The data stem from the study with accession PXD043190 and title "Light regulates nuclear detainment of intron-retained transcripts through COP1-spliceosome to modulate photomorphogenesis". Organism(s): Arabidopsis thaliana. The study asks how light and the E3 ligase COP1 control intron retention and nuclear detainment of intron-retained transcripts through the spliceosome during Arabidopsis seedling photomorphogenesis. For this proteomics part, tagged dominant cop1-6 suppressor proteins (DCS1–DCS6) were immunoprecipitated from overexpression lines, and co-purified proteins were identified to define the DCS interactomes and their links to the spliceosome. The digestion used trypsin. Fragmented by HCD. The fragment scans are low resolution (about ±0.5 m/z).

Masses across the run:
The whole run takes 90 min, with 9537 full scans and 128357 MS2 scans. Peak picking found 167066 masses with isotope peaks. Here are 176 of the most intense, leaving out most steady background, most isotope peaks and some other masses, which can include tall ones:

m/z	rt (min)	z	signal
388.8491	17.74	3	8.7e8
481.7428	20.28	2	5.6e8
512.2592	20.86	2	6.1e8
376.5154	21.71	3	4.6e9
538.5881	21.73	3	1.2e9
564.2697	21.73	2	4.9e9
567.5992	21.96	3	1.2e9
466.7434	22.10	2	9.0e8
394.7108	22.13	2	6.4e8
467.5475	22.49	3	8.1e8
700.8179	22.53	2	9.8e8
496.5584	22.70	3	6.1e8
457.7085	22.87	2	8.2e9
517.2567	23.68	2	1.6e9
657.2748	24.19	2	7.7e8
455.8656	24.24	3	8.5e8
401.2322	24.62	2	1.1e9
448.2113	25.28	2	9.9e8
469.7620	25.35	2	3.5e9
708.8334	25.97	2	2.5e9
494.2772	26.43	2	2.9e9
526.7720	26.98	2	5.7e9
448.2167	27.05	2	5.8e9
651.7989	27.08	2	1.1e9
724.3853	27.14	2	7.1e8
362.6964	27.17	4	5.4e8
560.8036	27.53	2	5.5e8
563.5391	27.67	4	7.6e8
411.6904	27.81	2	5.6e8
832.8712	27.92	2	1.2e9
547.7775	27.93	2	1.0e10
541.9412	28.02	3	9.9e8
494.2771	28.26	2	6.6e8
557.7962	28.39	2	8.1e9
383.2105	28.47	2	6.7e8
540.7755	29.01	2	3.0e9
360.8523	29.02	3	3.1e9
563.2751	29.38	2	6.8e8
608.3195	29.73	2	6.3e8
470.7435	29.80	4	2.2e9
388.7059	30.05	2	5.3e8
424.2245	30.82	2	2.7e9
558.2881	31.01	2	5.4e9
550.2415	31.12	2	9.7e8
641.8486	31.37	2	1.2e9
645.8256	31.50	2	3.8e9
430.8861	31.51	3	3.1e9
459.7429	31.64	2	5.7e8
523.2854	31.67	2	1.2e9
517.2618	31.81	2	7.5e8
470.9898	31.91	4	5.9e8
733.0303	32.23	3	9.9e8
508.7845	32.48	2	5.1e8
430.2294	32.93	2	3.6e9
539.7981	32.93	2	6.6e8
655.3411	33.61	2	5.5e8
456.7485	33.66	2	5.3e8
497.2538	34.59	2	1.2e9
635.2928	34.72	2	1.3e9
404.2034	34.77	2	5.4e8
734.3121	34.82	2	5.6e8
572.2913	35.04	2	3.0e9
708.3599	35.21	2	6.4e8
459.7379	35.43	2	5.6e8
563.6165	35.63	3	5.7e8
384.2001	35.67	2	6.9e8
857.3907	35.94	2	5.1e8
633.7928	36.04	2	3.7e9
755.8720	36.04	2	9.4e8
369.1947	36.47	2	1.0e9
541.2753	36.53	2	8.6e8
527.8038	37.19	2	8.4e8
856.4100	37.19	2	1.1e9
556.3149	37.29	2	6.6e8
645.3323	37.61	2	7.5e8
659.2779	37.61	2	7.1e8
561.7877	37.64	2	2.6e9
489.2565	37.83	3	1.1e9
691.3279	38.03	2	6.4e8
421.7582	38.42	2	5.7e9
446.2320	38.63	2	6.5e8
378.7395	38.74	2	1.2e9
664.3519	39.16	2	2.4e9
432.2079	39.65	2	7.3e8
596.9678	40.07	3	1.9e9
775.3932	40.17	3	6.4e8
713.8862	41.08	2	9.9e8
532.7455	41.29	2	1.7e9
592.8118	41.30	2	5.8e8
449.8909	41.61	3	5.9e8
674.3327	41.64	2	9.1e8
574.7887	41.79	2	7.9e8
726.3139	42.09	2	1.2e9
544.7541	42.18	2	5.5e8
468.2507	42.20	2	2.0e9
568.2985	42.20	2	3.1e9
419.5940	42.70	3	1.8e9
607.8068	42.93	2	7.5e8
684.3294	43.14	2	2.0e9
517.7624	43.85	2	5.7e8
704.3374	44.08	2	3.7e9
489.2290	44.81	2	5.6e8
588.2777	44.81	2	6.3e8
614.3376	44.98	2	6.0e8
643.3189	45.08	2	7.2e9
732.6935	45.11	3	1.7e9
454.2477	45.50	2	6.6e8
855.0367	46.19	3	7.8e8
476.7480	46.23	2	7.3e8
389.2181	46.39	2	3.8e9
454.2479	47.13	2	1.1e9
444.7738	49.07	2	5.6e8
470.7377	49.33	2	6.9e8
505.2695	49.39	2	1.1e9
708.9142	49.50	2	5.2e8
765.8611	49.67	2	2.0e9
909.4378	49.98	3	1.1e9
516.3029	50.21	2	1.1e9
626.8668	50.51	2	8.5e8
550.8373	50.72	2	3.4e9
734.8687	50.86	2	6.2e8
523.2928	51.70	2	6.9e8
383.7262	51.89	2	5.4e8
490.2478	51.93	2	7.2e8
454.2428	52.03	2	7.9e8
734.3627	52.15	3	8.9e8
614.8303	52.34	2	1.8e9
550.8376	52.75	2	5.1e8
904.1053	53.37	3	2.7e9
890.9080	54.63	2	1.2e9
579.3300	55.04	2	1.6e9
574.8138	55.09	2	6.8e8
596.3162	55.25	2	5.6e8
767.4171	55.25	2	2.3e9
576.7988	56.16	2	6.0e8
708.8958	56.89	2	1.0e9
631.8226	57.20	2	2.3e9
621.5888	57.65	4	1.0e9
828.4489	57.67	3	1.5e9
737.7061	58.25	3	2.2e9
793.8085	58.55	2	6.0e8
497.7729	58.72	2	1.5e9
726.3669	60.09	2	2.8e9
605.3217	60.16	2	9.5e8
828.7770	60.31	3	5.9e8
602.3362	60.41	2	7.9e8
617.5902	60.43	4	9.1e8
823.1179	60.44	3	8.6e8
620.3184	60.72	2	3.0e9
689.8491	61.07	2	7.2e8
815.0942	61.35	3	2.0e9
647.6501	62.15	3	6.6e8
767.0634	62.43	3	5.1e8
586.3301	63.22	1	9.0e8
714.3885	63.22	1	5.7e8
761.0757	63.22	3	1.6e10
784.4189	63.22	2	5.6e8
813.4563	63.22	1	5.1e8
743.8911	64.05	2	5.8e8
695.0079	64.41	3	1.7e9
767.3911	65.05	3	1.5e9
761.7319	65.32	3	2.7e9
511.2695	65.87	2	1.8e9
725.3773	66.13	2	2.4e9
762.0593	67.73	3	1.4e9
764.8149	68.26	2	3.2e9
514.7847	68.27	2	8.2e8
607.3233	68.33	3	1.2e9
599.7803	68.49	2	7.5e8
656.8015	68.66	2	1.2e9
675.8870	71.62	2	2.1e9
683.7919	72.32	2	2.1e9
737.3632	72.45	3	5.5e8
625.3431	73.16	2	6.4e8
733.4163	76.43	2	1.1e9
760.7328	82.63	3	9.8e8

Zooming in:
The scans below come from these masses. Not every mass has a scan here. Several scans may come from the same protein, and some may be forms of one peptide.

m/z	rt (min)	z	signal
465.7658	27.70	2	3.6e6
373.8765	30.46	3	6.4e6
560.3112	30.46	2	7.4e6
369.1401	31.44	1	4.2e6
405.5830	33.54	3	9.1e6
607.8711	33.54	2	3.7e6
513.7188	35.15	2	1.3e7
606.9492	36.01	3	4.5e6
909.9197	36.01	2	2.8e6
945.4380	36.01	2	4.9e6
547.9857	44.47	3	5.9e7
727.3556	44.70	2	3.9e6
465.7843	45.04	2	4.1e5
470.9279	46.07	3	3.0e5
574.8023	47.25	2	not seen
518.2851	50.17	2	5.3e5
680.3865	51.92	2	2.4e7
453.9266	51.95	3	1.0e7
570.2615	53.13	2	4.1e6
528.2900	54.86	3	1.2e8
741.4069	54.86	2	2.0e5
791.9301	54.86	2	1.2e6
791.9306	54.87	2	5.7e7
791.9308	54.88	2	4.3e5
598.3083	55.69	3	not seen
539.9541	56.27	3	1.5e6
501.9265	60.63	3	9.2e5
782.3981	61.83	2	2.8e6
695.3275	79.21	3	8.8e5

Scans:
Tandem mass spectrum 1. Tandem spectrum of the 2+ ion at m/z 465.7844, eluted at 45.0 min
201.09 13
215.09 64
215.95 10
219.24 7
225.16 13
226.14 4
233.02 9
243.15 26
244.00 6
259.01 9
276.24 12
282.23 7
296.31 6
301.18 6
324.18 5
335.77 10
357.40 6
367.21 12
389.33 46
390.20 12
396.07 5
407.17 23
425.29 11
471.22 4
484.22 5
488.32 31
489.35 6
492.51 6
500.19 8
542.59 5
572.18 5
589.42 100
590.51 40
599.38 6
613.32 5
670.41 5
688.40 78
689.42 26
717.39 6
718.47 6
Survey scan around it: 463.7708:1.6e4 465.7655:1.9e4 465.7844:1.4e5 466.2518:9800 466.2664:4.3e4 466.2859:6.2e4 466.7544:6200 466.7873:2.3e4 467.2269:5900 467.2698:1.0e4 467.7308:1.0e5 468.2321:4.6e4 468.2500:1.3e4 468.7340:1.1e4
Proposed peptides:
1. ELVSITLR (55%)
Protein: Wall-associated receptor kinase-like 22 (WAKL22, Q8RY17), if the peptide is right
Annotated peaks: y(3) at 389.33 | y(5) at 589.42 | y(6) at 688.40 | b(2) at 243.15 | y(4)-H2O at 484.22 | y(6)-H2O at 670.41 | y(6)-H2O++ at 335.77 | b(2)-H2O at 225.16 | b(3)-H2O at 324.18 | a(2) at 215.09 | y(3) 13C at 390.20 | y(5) 13C at 590.51 | y(6) 13C at 689.42

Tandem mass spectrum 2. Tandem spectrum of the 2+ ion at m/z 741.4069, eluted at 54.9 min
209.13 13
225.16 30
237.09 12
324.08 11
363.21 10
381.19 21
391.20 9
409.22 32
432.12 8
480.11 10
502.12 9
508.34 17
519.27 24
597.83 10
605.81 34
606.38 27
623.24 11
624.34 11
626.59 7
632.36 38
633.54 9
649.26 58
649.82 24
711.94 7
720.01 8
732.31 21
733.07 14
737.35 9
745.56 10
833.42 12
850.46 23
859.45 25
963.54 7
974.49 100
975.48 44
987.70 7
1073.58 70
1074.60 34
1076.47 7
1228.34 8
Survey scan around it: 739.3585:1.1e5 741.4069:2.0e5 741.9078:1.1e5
Proposed peptides:
1. ALSHVDNLISGVTR (99%)
Protein: Large ribosomal subunit protein uL6z/uL6y (RPL9B, P49209)
Annotated peaks: y(4) at 432.12 | y(5) at 519.27 | y(6) at 632.36 | y(7) at 745.56 | y(8) at 859.45 | y(9) at 974.49 | y(10) at 1073.58 | y(11)++ at 605.81 | y(12)++ at 649.26 | b(4) at 409.22 | b(5) at 508.34 | b(6) at 623.24 | b(7) at 737.35 | b(8) at 850.46 | b(9) at 963.54 | b(4)-H2O at 391.20 | b(8)-NH3 at 833.42 | a(4) at 381.19 | parent-H2O++ at 732.31 | y(6) 13C at 633.54 | y(9) 13C at 975.48 | y(10) 13C at 1074.60

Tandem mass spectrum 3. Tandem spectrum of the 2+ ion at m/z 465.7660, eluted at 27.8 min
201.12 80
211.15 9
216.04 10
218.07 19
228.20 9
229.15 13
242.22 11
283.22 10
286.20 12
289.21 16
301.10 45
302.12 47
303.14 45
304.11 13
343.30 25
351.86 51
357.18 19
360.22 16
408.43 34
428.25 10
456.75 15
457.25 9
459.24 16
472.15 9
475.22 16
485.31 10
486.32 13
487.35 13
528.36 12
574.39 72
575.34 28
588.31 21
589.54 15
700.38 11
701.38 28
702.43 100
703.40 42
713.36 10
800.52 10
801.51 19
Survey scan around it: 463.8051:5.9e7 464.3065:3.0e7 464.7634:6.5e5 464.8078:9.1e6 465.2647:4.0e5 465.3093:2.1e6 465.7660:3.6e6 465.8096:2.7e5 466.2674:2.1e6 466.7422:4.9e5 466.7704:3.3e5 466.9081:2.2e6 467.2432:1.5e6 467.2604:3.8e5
Proposed peptides:
1. DLKDVAAAK (99%)
Protein: Beta carbonic anhydrase 2, chloroplastic (BCA2, P42737)
Annotated peaks: y(2) at 218.07 | y(3) at 289.21 | y(4) at 360.22 | y(5) at 459.24 | y(6) at 574.39 | y(7) at 702.43 | y(7)++ at 351.86 | y(8)++ at 408.43 | b(2) at 229.15 | b(3) at 357.18 | b(4) at 472.15 | b(7) at 713.36 | b(2)-H2O at 211.15 | a(2) at 201.12 | parent-H2O++ at 456.75 | y(6) 13C at 575.34 | y(7) 13C at 703.40

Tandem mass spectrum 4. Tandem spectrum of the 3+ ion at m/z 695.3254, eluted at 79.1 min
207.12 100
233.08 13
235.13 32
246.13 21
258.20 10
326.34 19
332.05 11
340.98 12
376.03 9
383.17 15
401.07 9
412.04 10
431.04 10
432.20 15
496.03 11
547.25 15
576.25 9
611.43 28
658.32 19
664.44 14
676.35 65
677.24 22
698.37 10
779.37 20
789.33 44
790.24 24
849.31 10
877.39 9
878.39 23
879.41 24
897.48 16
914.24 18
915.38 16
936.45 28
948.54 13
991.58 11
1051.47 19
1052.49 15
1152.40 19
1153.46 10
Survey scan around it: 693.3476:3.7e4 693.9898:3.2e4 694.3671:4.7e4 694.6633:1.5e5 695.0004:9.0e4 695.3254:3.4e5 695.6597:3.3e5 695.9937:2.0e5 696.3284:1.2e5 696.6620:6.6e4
Proposed peptides:
1. SFPLDGNNSTDFIEDWVK (99%)
Protein: Beta carbonic anhydrase 2, chloroplastic (BCA2, P42737) (or a close relative)
Annotated peaks: y(2) at 246.13 | y(3) at 432.20 | y(4) at 547.25 | y(5) at 676.35 | y(6) at 789.33 | y(7) at 936.45 | y(8) at 1051.47 | y(9) at 1152.40 | y(15)++ at 877.39 | b(2) at 235.13 | b(3) at 332.05 | y(5)-H2O at 658.32 | y(10)-H2O++ at 611.43 | a(2) at 207.12 | y(6) 13C at 790.24 | y(8) 13C at 1052.49 | y(9) 13C at 1153.46

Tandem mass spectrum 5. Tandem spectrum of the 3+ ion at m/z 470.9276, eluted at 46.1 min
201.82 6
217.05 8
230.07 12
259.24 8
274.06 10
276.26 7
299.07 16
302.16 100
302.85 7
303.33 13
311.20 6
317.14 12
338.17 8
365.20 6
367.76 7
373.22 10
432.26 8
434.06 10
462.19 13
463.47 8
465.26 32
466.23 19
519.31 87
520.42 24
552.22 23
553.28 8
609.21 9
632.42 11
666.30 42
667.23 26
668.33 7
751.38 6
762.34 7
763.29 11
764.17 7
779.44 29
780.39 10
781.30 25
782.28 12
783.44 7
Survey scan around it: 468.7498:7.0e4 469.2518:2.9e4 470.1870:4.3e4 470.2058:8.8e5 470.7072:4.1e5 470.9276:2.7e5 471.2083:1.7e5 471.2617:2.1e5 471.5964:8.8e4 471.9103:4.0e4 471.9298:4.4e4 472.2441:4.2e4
Against scan 2, this peptide measures about 71.04 Da lighter. Recurring here: scan 2's y(4), y(5) and y(6). Moved by the same mass: that scan's b(4) to 338.17 (b(3) here), b(6) to 552.22 (b(5) here), b(7) to 666.30 (b(6) here), b(8) to 779.44 (b(7) here).
Proposed peptides:
1. LSHVDNLISGVTR (99%)
Protein: Large ribosomal subunit protein uL6z/uL6y (RPL9B, P49209)
Annotated peaks: y(2) at 276.26 | y(4) at 432.26 | y(5) at 519.31 | y(6) at 632.42 | y(6)++ at 317.14 | y(7)++ at 373.22 | b(3) at 338.17 | b(5) at 552.22 | b(6) at 666.30 | b(7) at 779.44 | y(2)-NH3 at 259.24 | b(7)-NH3 at 762.34 | parent-H2O+++ at 465.26 | y(5) 13C at 520.42 | b(5) 13C at 553.28 | b(7) 13C at 780.39

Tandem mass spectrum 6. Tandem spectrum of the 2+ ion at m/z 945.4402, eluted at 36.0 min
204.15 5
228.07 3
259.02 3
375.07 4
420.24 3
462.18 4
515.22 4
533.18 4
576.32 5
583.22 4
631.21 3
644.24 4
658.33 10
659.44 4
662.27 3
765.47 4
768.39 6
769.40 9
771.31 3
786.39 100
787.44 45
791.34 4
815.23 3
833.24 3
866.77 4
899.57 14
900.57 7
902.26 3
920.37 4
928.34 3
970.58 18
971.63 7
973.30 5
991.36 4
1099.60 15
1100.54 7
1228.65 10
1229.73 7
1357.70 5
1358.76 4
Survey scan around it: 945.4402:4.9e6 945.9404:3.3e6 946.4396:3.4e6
Proposed peptides:
1. ASSDGDEEEAIPLRSEGK (99%)
Protein: Plastidic glucose transporter 4 (At5g16150, Q56ZZ7)
Annotated peaks: y(2) at 204.15 | y(4) at 420.24 | y(5) at 576.32 | y(7) at 786.39 | y(8) at 899.57 | y(9) at 970.58 | y(10) at 1099.60 | y(11) at 1228.65 | y(12) at 1357.70 | y(14)++ at 765.47 | b(6) at 533.18 | b(7) at 662.27 | b(8) at 791.34 | b(9) at 920.37 | b(10) at 991.36 | y(7)-H2O at 768.39 | y(7)-NH3 at 769.40 | b(3)-H2O at 228.07 | b(6)-H2O at 515.22 | b(7)-H2O at 644.24 | b(9)-H2O at 902.26 | b(10)-H2O at 973.30 | y(7) 13C at 787.44 | y(8) 13C at 900.57 | y(9) 13C at 971.63 | y(10) 13C at 1100.54 | y(11) 13C at 1229.73 | y(12) 13C at 1358.76

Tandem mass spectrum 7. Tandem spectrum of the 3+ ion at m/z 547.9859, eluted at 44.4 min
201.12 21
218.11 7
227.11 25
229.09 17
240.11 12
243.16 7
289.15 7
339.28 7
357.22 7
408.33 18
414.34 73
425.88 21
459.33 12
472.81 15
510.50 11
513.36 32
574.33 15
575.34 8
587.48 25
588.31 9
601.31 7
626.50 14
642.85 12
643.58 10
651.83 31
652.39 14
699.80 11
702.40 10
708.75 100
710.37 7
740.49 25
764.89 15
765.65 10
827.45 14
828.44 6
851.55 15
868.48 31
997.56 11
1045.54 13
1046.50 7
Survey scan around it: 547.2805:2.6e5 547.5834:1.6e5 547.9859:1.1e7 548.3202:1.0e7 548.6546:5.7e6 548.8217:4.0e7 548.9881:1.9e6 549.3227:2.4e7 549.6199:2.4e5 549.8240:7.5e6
Relative to scan 3, this peptide measures about 711.42 Da heavier. Shared peaks include scan 3's y(2), y(3), y(5), y(6), y(7) and y(8)++.
Proposed peptides:
1. LLIEKDDLKDVAAAK (99%)
Protein: Beta carbonic anhydrase 2, chloroplastic (BCA2, P42737)
Annotated peaks: y(2) at 218.11 | y(3) at 289.15 | y(5) at 459.33 | y(6) at 574.33 | y(7) at 702.40 | y(8)++ at 408.33 | y(10) at 1045.54 | y(11)++ at 587.48 | y(12)++ at 651.83 | y(13)++ at 708.75 | y(13)+++ at 472.81 | y(14)++ at 764.89 | y(14)+++ at 510.50 | b(2) at 227.11 | b(7) at 827.45 | b(7)++ at 414.34 | y(2)-NH3 at 201.12 | y(12)-H2O++ at 642.85 | b(7) 13C at 828.44 | y(10) 13C at 1046.50

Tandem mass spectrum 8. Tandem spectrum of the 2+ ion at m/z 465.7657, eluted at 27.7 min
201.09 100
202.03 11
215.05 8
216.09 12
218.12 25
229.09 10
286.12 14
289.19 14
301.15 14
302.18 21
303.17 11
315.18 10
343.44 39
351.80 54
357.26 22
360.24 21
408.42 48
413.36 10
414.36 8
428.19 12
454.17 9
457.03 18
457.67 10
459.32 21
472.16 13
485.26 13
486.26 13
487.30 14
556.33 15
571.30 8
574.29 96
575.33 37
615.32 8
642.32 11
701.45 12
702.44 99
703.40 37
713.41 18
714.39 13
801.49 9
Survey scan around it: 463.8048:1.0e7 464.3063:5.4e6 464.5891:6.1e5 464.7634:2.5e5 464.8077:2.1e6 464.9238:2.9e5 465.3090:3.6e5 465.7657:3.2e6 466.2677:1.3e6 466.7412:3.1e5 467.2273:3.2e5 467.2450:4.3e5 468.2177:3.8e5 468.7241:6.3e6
Same precursor as scan 3 and at about the same time. Shared peaks include that scan's y(2), y(3), y(4), y(5), y(6), y(7), y(7)++ and y(8)++.
Proposed peptides:
1. DLKDVAAAK (99%)
Protein: Beta carbonic anhydrase 2, chloroplastic (BCA2, P42737)
Annotated peaks: y(2) at 218.12 | y(3) at 289.19 | y(4) at 360.24 | y(5) at 459.32 | y(6) at 574.29 | y(7) at 702.44 | y(7)++ at 351.80 | y(8)++ at 408.42 | b(2) at 229.09 | b(3) at 357.26 | b(4) at 472.16 | b(5) at 571.30 | b(6) at 642.32 | b(7) at 713.41 | y(6)-H2O at 556.33 | b(4)-H2O at 454.17 | a(2) at 201.09 | parent-H2O++ at 457.03 | y(6) 13C at 575.33 | y(7) 13C at 703.40

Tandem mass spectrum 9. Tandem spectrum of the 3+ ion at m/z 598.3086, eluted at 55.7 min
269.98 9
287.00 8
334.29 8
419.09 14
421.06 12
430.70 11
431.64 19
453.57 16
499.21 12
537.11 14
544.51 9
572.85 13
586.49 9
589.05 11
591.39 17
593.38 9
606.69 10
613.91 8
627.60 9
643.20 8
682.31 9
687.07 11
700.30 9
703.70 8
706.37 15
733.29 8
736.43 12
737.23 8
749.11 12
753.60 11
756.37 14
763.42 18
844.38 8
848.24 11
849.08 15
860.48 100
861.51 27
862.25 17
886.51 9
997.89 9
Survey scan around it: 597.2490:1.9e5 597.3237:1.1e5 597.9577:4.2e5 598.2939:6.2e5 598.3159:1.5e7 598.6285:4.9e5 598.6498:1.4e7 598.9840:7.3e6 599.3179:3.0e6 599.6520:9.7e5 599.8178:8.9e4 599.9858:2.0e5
Proposed peptides:
1. PSHVLDFHPGDAFVVR (99%)
Protein: Beta carbonic anhydrase 2, chloroplastic (BCA2, P42737)
Annotated peaks: y(5) at 591.39 | y(6) at 706.37 | y(7) at 763.42 | y(8) at 860.48 | y(8)++ at 430.70 | y(9)++ at 499.21 | y(10)++ at 572.85 | y(12)++ at 687.07 | y(13)++ at 736.43 | b(10)++ at 544.51 | y(8) 13C at 861.51

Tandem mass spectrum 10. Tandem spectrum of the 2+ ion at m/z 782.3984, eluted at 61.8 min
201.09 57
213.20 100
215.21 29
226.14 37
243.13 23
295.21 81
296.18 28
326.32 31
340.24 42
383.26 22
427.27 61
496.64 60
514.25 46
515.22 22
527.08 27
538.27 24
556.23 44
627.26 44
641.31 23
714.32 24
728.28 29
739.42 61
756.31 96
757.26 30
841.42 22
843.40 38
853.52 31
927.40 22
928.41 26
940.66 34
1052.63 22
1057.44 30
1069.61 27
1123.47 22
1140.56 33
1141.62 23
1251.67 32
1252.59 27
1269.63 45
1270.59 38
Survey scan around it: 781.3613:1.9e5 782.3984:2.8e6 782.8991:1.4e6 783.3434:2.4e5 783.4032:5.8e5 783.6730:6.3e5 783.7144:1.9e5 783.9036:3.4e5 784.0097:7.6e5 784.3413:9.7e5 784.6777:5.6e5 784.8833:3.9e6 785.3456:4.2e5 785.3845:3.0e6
Proposed peptides:
1. LVLTSPQNSEAEIY (99%)
Protein: glucose-6-phosphate 1-epimerase (At5g66530, Q9FJY6)
Annotated peaks: y(2) at 295.21 | b(2) at 213.20 | b(3) at 326.32 | b(4) at 427.27 | b(5) at 514.25 | b(7) at 739.42 | b(8) at 853.52 | b(9) at 940.66 | b(10) at 1069.61 | b(11) at 1140.56 | b(12) at 1269.63 | b(10)-NH3 at 1052.63 | b(12)-H2O at 1251.67 | b(11) 13C at 1141.62 | b(12) 13C at 1270.59

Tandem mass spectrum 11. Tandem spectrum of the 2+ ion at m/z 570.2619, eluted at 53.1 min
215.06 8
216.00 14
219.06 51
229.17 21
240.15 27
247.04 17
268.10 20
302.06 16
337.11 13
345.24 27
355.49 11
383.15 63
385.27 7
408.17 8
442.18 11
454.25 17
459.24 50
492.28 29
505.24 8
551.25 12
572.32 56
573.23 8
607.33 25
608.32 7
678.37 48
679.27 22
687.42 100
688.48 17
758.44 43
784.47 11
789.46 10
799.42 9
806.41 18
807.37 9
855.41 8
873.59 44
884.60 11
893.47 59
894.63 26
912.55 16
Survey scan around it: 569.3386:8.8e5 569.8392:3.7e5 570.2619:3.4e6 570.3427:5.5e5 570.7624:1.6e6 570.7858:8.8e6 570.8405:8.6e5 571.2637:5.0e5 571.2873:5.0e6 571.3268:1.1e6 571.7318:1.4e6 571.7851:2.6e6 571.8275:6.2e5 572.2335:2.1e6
Proposed peptides:
1. DMSQADFGRL (99%)
Protein: Adenosylhomocysteinase 1 (SAHH1, O23255) (or a close relative)
Annotated peaks: y(3) at 345.24 | y(4) at 492.28 | y(5) at 607.33 | y(6) at 678.37 | y(7) at 806.41 | y(8) at 893.47 | b(2) at 247.04 | b(2)-H2O at 229.17 | a(2) at 219.06 | y(5) 13C at 608.32 | y(6) 13C at 679.27 | y(7) 13C at 807.37 | y(8) 13C at 894.63

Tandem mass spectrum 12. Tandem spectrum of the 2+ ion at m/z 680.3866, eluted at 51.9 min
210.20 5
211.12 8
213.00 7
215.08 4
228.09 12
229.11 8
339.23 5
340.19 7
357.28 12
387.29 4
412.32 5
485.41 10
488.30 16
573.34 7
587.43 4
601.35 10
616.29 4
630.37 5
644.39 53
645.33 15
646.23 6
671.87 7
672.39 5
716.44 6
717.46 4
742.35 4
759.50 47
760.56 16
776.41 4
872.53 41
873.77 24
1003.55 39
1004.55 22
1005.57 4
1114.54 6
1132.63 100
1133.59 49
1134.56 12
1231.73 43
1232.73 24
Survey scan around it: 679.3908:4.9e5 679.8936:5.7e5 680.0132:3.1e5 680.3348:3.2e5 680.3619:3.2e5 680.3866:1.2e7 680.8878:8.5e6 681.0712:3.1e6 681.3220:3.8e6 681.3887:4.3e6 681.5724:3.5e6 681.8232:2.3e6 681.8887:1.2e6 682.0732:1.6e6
Proposed peptides:
1. KVEMLDGVTIVR (99%)
Protein: Large ribosomal subunit protein uL6z/uL6y (RPL9B, P49209)
Annotated peaks: y(3) at 387.29 | y(5) at 587.43 | y(6) at 644.39 | y(7) at 759.50 | y(8) at 872.53 | y(9) at 1003.55 | y(10) at 1132.63 | y(11) at 1231.73 | y(11)++ at 616.29 | b(2) at 228.09 | b(3) at 357.28 | b(5) at 601.35 | b(6) at 716.44 | y(7)-NH3 at 742.35 | y(10)-H2O at 1114.54 | b(2)-H2O at 210.20 | b(2)-NH3 at 211.12 | b(3)-H2O at 339.23 | b(3)-NH3 at 340.19 | a(5) at 573.34 | b(4) or y(4) at 488.30 | y(6) 13C at 645.33 | y(7) 13C at 760.56 | y(9) 13C at 1004.55 | y(10) 13C at 1133.59 | y(11) 13C at 1232.73

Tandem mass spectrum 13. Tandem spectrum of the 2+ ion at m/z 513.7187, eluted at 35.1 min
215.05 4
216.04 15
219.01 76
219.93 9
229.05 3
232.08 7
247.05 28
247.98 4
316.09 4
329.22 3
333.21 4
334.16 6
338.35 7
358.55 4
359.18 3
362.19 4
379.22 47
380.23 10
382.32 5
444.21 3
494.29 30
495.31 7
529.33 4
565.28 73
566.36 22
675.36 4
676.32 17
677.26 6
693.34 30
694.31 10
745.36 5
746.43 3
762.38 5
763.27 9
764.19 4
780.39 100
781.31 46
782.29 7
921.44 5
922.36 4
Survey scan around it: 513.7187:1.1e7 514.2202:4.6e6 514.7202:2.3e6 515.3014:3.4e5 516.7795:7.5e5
Relative to scan 11, this peptide measures about 113.09 Da lighter. Recurring here: scan 11's b(2). Shifted by that mass: scan 11's y(3) to 232.08 (y(2) here), y(4) to 379.22 (y(3) here), y(5) to 494.29 (y(4) here), y(6) to 565.28 (y(5) here), y(7) to 693.34 (y(6) here).
Proposed peptides:
1. DMSQADFGR (99%)
Protein: Adenosylhomocysteinase 1 (SAHH1, O23255) (or a close relative)
Annotated peaks: y(2) at 232.08 | y(3) at 379.22 | y(4) at 494.29 | y(5) at 565.28 | y(6) at 693.34 | y(7) at 780.39 | b(2) at 247.05 | b(3) at 334.16 | y(2)-NH3 at 215.05 | y(3)-NH3 at 362.19 | y(6)-H2O at 675.36 | y(6)-NH3 at 676.32 | y(7)-H2O at 762.38 | y(7)-NH3 at 763.27 | b(2)-H2O at 229.05 | b(3)-H2O at 316.09 | b(4)-H2O at 444.21 | a(2) at 219.01 | y(3) 13C at 380.23 | y(4) 13C at 495.31 | y(5) 13C at 566.36 | y(6)-NH3 13C at 677.26 | y(6) 13C at 694.31 | y(7)-NH3 13C at 764.19 | y(7) 13C at 781.31

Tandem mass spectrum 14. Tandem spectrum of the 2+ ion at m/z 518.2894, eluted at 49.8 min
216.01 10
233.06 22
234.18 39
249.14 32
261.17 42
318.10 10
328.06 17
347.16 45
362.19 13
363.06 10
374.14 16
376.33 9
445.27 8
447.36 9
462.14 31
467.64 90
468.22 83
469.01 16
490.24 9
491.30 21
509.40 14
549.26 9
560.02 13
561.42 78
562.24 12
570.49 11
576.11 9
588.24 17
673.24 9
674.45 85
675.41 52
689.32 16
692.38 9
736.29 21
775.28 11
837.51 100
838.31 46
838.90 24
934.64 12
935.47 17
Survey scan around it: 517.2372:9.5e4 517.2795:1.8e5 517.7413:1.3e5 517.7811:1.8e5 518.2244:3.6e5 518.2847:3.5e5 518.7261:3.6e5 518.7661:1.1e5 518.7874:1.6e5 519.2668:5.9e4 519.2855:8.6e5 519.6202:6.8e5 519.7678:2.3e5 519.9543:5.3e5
Proposed peptides:
1. TPYLVDISK (50%)
2. TPYIVDISK (50%)
Protein: Protein trichome birefringence-like 37 (TBL37, O22960) (or a close relative)
Annotated peaks for the first candidate: y(2) at 234.18 | y(3) at 347.16 | y(4) at 462.14 | y(5) at 561.42 | y(6) at 674.45 | y(7) at 837.51 | y(8) at 934.64 | y(8)++ at 467.64 | b(3) at 362.19 | b(6) at 689.32 | y(4)-NH3 at 445.27 | parent-H2O++ at 509.40 | y(5) 13C at 562.24

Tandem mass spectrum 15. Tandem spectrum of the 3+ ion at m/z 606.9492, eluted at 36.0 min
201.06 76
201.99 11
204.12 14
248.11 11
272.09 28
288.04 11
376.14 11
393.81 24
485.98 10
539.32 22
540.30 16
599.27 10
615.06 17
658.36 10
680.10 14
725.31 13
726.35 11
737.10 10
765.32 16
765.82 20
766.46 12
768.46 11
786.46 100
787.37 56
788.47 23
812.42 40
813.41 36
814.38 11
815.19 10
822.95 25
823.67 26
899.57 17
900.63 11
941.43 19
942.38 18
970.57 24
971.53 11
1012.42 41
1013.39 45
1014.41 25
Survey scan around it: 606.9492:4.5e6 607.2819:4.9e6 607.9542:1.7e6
Compared with scan 6, this peptide measures about 71.04 Da lighter. The two peak together, so the shorter may have broken off the longer in the ion source. Recurring here: that scan's y(2), y(7), y(8), y(9) and y(14)++.
Proposed peptides:
1. SSDGDEEEAIPLRSEGK (99%)
Protein: Plastidic glucose transporter 4 (At5g16150, Q56ZZ7)
Annotated peaks: y(2) at 204.12 | y(7) at 786.46 | y(7)++ at 393.81 | y(8) at 899.57 | y(9) at 970.57 | y(9)++ at 485.98 | y(11)++ at 615.06 | y(13)++ at 737.10 | y(14)++ at 765.82 | y(15)++ at 822.95 | y(7)-H2O at 768.46 | b(3)-H2O at 272.09 | y(7) 13C at 787.37 | y(8) 13C at 900.63 | y(9) 13C at 971.53

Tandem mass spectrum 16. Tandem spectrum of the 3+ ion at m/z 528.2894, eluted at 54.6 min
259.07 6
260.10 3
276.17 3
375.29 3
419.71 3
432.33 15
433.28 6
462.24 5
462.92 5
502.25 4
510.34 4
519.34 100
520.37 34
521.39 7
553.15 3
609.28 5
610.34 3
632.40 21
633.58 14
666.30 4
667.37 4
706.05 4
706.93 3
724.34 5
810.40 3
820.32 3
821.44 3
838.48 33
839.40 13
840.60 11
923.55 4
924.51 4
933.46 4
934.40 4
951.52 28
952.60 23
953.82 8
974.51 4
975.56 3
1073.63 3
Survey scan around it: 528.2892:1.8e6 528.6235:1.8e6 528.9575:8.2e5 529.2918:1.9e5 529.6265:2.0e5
Compared with scan 2, this peptide measures about 101.05 Da heavier. The two peak together, so the shorter may have broken off the longer in the ion source. Recurring here: scan 2's y(4), y(5), y(6), y(9) and y(10). Moved by the same mass: scan 2's b(4) to 510.34 (b(5) here), b(5) to 609.28 (b(6) here), b(6) to 724.34 (b(7) here), b(7) to 838.48 (b(8) here), b(8) to 951.52 (b(9) here).
Proposed peptides:
1. TALSHVDNLISGVTR (99%)
Protein: Large ribosomal subunit protein uL6z/uL6y (RPL9B, P49209)
Annotated peaks: y(2) at 276.17 | y(3) at 375.29 | y(4) at 432.33 | y(5) at 519.34 | y(6) at 632.40 | y(9) at 974.51 | y(10) at 1073.63 | y(13)++ at 706.05 | b(5) at 510.34 | b(6) at 609.28 | b(7) at 724.34 | b(8) at 838.48 | b(8)++ at 419.71 | b(9) at 951.52 | y(5)-NH3 at 502.25 | b(8)-NH3 at 821.44 | b(9)-H2O at 933.46 | y(5) 13C at 520.37 | b(8) 13C at 839.40 | y(9) 13C at 975.56

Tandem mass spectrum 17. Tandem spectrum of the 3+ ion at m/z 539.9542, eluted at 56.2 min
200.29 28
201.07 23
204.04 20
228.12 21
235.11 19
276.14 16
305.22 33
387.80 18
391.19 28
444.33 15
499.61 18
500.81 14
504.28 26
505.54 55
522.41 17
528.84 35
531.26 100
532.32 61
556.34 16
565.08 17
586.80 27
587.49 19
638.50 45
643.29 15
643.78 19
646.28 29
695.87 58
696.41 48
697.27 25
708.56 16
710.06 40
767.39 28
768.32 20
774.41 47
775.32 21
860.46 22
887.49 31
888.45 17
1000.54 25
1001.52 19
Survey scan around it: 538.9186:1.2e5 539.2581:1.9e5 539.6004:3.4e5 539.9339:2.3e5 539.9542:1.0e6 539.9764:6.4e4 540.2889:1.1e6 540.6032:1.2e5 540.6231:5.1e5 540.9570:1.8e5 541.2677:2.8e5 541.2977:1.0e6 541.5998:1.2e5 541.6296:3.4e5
Proposed peptides:
1. NLDFQLIKDPETGK (99%)
Protein: Large ribosomal subunit protein uL6z/uL6y (RPL9B, P49209)
Annotated peaks: y(2) at 204.04 | y(3) at 305.22 | y(5) at 531.26 | y(6) at 646.28 | y(7) at 774.41 | y(7)++ at 387.80 | y(8) at 887.49 | y(8)++ at 444.33 | y(9) at 1000.54 | y(10)++ at 565.08 | y(11)++ at 638.50 | y(12)++ at 695.87 | b(2) at 228.12 | y(7) 13C at 775.32 | y(8) 13C at 888.45 | y(9) 13C at 1001.52

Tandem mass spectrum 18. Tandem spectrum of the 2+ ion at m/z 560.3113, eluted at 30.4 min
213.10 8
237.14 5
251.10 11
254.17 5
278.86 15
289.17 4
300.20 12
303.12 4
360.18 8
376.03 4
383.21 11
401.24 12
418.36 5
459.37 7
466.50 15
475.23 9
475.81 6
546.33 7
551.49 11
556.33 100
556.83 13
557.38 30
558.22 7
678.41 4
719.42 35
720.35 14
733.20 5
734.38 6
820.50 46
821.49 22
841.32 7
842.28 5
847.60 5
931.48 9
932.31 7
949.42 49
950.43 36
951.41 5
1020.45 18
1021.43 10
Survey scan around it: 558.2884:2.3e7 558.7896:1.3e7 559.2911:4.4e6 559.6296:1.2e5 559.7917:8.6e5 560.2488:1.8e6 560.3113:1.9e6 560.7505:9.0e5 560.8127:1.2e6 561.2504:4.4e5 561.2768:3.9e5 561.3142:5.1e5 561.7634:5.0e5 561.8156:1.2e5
Proposed peptides:
1. GLETYPGVKR (99%)
Protein: Adenosylhomocysteinase 1 (SAHH1, O23255) (or a close relative)
Annotated peaks: y(2) at 303.12 | y(4) at 459.37 | y(5) at 556.33 | y(5)++ at 278.86 | y(6) at 719.42 | y(6)++ at 360.18 | y(7) at 820.50 | y(8) at 949.42 | y(8)++ at 475.23 | b(3) at 300.20 | b(4) at 401.24 | y(8)-H2O at 931.48 | y(8)-H2O++ at 466.50 | b(4)-H2O at 383.21 | b(5)-H2O at 546.33 | parent-H2O++ at 551.49 | y(6) 13C at 720.35 | y(7) 13C at 821.49 | y(8)-H2O 13C at 932.31 | y(8) 13C at 950.43

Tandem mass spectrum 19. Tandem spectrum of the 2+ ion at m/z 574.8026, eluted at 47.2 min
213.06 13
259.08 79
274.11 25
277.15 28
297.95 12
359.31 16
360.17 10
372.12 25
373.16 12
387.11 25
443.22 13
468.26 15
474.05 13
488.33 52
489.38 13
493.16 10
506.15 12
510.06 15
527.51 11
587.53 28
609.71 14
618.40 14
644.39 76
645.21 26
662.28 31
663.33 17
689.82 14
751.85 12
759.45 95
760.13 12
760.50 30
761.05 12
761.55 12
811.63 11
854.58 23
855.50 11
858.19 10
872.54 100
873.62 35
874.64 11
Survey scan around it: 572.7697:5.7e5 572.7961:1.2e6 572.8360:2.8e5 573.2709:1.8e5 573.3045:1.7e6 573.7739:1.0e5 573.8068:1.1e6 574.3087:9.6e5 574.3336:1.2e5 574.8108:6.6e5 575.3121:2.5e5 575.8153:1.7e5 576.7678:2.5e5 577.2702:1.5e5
Relative to scan 12, the neutral mass is about 211.17 Da lighter. Recurring here: that scan's y(5), y(6), y(7) and y(8).
Proposed peptides:
1. EM(+15.99)LDGVTIVR (99%)
Protein: Large ribosomal subunit protein uL6z/uL6y (RPL9B, P49209)
Annotated peaks: y(2) at 274.11 | y(4) at 488.33 | y(5) at 587.53 | y(6) at 644.39 | y(7) at 759.45 | y(8) at 872.54 | b(2) at 277.15 | b(2)-H2O at 259.08 | b(3)-H2O at 372.12 | y(4) 13C at 489.38 | y(6) 13C at 645.21 | y(8) 13C at 873.62

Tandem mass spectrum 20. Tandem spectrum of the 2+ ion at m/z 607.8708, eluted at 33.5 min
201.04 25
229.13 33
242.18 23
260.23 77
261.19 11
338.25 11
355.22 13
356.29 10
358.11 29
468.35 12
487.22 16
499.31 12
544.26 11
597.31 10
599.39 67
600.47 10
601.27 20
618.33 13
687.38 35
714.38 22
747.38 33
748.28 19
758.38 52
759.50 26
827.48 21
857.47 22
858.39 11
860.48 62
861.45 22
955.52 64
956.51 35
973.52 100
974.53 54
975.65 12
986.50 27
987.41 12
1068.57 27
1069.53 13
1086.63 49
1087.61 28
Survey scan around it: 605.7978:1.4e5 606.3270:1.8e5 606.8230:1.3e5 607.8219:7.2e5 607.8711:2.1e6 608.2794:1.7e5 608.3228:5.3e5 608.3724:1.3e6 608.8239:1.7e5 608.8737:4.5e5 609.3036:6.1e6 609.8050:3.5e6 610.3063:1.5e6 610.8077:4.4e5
Proposed peptides:
1. KLLIEKDDLK (99%)
Protein: Beta carbonic anhydrase 2, chloroplastic (BCA2, P42737)
Annotated peaks: y(2) at 260.23 | y(5) at 618.33 | y(6) at 747.38 | y(7) at 860.48 | y(8) at 973.52 | y(8)++ at 487.22 | y(9) at 1086.63 | b(2) at 242.18 | b(3) at 355.22 | b(4) at 468.35 | b(5) at 597.31 | b(8) at 955.52 | b(9) at 1068.57 | y(3)-NH3 at 358.11 | y(5)-NH3 at 601.27 | b(3)-NH3 at 338.25 | y(6) 13C at 748.28 | y(7) 13C at 861.45 | b(8) 13C at 956.51 | y(8) 13C at 974.53 | b(9) 13C at 1069.53 | y(9) 13C at 1087.61

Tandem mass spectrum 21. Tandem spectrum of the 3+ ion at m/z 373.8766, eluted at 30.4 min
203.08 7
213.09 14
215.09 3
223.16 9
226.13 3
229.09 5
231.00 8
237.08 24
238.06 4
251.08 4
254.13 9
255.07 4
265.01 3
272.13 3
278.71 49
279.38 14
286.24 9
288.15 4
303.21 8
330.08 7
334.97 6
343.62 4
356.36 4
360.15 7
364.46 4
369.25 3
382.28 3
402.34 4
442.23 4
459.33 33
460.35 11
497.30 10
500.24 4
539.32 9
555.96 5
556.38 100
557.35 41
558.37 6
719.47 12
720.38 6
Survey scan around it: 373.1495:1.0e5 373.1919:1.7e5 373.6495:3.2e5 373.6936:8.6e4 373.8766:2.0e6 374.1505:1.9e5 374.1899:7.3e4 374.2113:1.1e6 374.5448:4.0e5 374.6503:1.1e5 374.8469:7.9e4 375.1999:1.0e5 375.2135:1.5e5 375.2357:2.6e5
Same neutral mass as scan 18, in a different charge state and at about the same time. Recurring here: that scan's y(2), y(4), y(5), y(5)++ and y(6).
Proposed peptides:
1. GLETYPGVKR (98%)
Protein: Adenosylhomocysteinase 1 (SAHH1, O23255) (or a close relative)
Annotated peaks: y(2) at 303.21 | y(3) at 402.34 | y(4) at 459.33 | y(5) at 556.38 | y(5)++ at 278.71 | y(6) at 719.47 | y(2)-NH3 at 286.24 | y(5)-NH3 at 539.32 | a(3) at 272.13 | y(4) 13C at 460.35 | y(5) 13C at 557.35 | y(6) 13C at 720.38

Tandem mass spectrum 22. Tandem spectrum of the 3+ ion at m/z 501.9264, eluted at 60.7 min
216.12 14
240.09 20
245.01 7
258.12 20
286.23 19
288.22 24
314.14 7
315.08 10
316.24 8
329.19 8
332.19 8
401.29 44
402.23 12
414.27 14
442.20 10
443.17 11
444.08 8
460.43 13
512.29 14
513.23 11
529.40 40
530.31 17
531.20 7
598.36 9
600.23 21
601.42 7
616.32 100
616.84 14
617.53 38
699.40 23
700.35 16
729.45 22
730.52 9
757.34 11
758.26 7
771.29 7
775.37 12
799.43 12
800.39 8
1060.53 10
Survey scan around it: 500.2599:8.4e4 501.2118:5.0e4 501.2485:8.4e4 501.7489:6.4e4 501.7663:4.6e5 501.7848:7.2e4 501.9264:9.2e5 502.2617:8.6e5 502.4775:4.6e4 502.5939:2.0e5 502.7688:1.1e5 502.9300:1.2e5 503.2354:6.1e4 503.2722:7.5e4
Proposed peptides:
1. SVEQSDELSQLLR (99%)
Protein: Protein translocase subunit SECA1, chloroplastic (SECA1, Q9SYI0)
Annotated peaks: y(2) at 288.22 | y(3) at 401.29 | y(4) at 529.40 | y(5) at 616.32 | y(6) at 729.45 | y(9) at 1060.53 | b(7) at 775.37 | y(4)-NH3 at 512.29 | y(5)-H2O at 598.36 | b(7)-H2O at 757.34 | y(3) 13C at 402.23 | y(4) 13C at 530.31 | y(6) 13C at 730.52

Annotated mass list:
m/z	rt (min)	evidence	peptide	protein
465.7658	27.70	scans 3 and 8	DLKDVAAAK	BCA2
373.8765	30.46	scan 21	GLETYPGVKR	SAHH1 (or a close relative)
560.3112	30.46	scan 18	GLETYPGVKR	SAHH1 (or a close relative)
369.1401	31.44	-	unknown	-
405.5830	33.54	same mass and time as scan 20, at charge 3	KLLIEKDDLK	BCA2
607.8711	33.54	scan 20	KLLIEKDDLK	BCA2
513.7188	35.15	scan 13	DMSQADFGR	SAHH1 (or a close relative)
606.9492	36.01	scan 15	SSDGDEEEAIPLRSEGK	At5g16150
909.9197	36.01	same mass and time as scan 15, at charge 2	SSDGDEEEAIPLRSEGK	At5g16150
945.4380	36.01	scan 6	ASSDGDEEEAIPLRSEGK	At5g16150
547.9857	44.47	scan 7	LLIEKDDLKDVAAAK	BCA2
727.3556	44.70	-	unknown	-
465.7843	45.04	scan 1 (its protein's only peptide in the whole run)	ELVSITLR (uncertain)	WAKL22, if the peptide is right (rests on one peptide)
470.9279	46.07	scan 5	LSHVDNLISGVTR	RPL9B
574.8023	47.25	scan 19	EM(+15.99)LDGVTIVR	RPL9B
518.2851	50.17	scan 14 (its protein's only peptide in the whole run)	TPYLVDISK (I or L uncertain)	TBL37 (or a close relative) (rests on one peptide)
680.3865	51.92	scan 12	KVEMLDGVTIVR	RPL9B
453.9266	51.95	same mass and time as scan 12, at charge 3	KVEMLDGVTIVR	RPL9B
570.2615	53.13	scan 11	DMSQADFGRL	SAHH1 (or a close relative)
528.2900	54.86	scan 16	TALSHVDNLISGVTR	RPL9B
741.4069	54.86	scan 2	ALSHVDNLISGVTR	RPL9B
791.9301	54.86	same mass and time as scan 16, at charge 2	TALSHVDNLISGVTR	RPL9B
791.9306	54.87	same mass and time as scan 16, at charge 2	TALSHVDNLISGVTR	RPL9B
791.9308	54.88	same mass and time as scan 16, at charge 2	TALSHVDNLISGVTR	RPL9B
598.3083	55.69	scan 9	PSHVLDFHPGDAFVVR	BCA2
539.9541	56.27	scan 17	NLDFQLIKDPETGK	RPL9B
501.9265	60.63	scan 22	SVEQSDELSQLLR	SECA1
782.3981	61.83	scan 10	LVLTSPQNSEAEIY	glucose-6-phosphate 1-epimerase (Q9FJY6)
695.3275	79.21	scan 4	SFPLDGNNSTDFIEDWVK	BCA2 (or a close relative)

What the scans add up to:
- Scans 2, 5, 12, 16, 17 and 19: 6 peptides of Large ribosomal subunit protein uL6z/uL6y (RPL9B, P49209). These scans cover residues 42-55, 75-89 and 128-139 of its 194 residues.
- Scans 3, 4, 7, 8, 9 and 20: 5 peptides of Beta carbonic anhydrase 2, chloroplastic (BCA2, P42737). These scans cover residues 87-102, 169-184 and 233-250 of its 331 residues. 1 of the peptides could also come from a close relative.
- Scans 6 and 15: 2 peptides of Plastidic glucose transporter 4 (At5g16150, Q56ZZ7). These scans cover residues 83-100 of its 546 residues.
- Scans 11, 13, 18 and 21: 3 peptides of Adenosylhomocysteinase 1 (SAHH1, O23255). These scans cover residues 18-27 and 359-368 of its 485 residues. Each could also come from a close relative.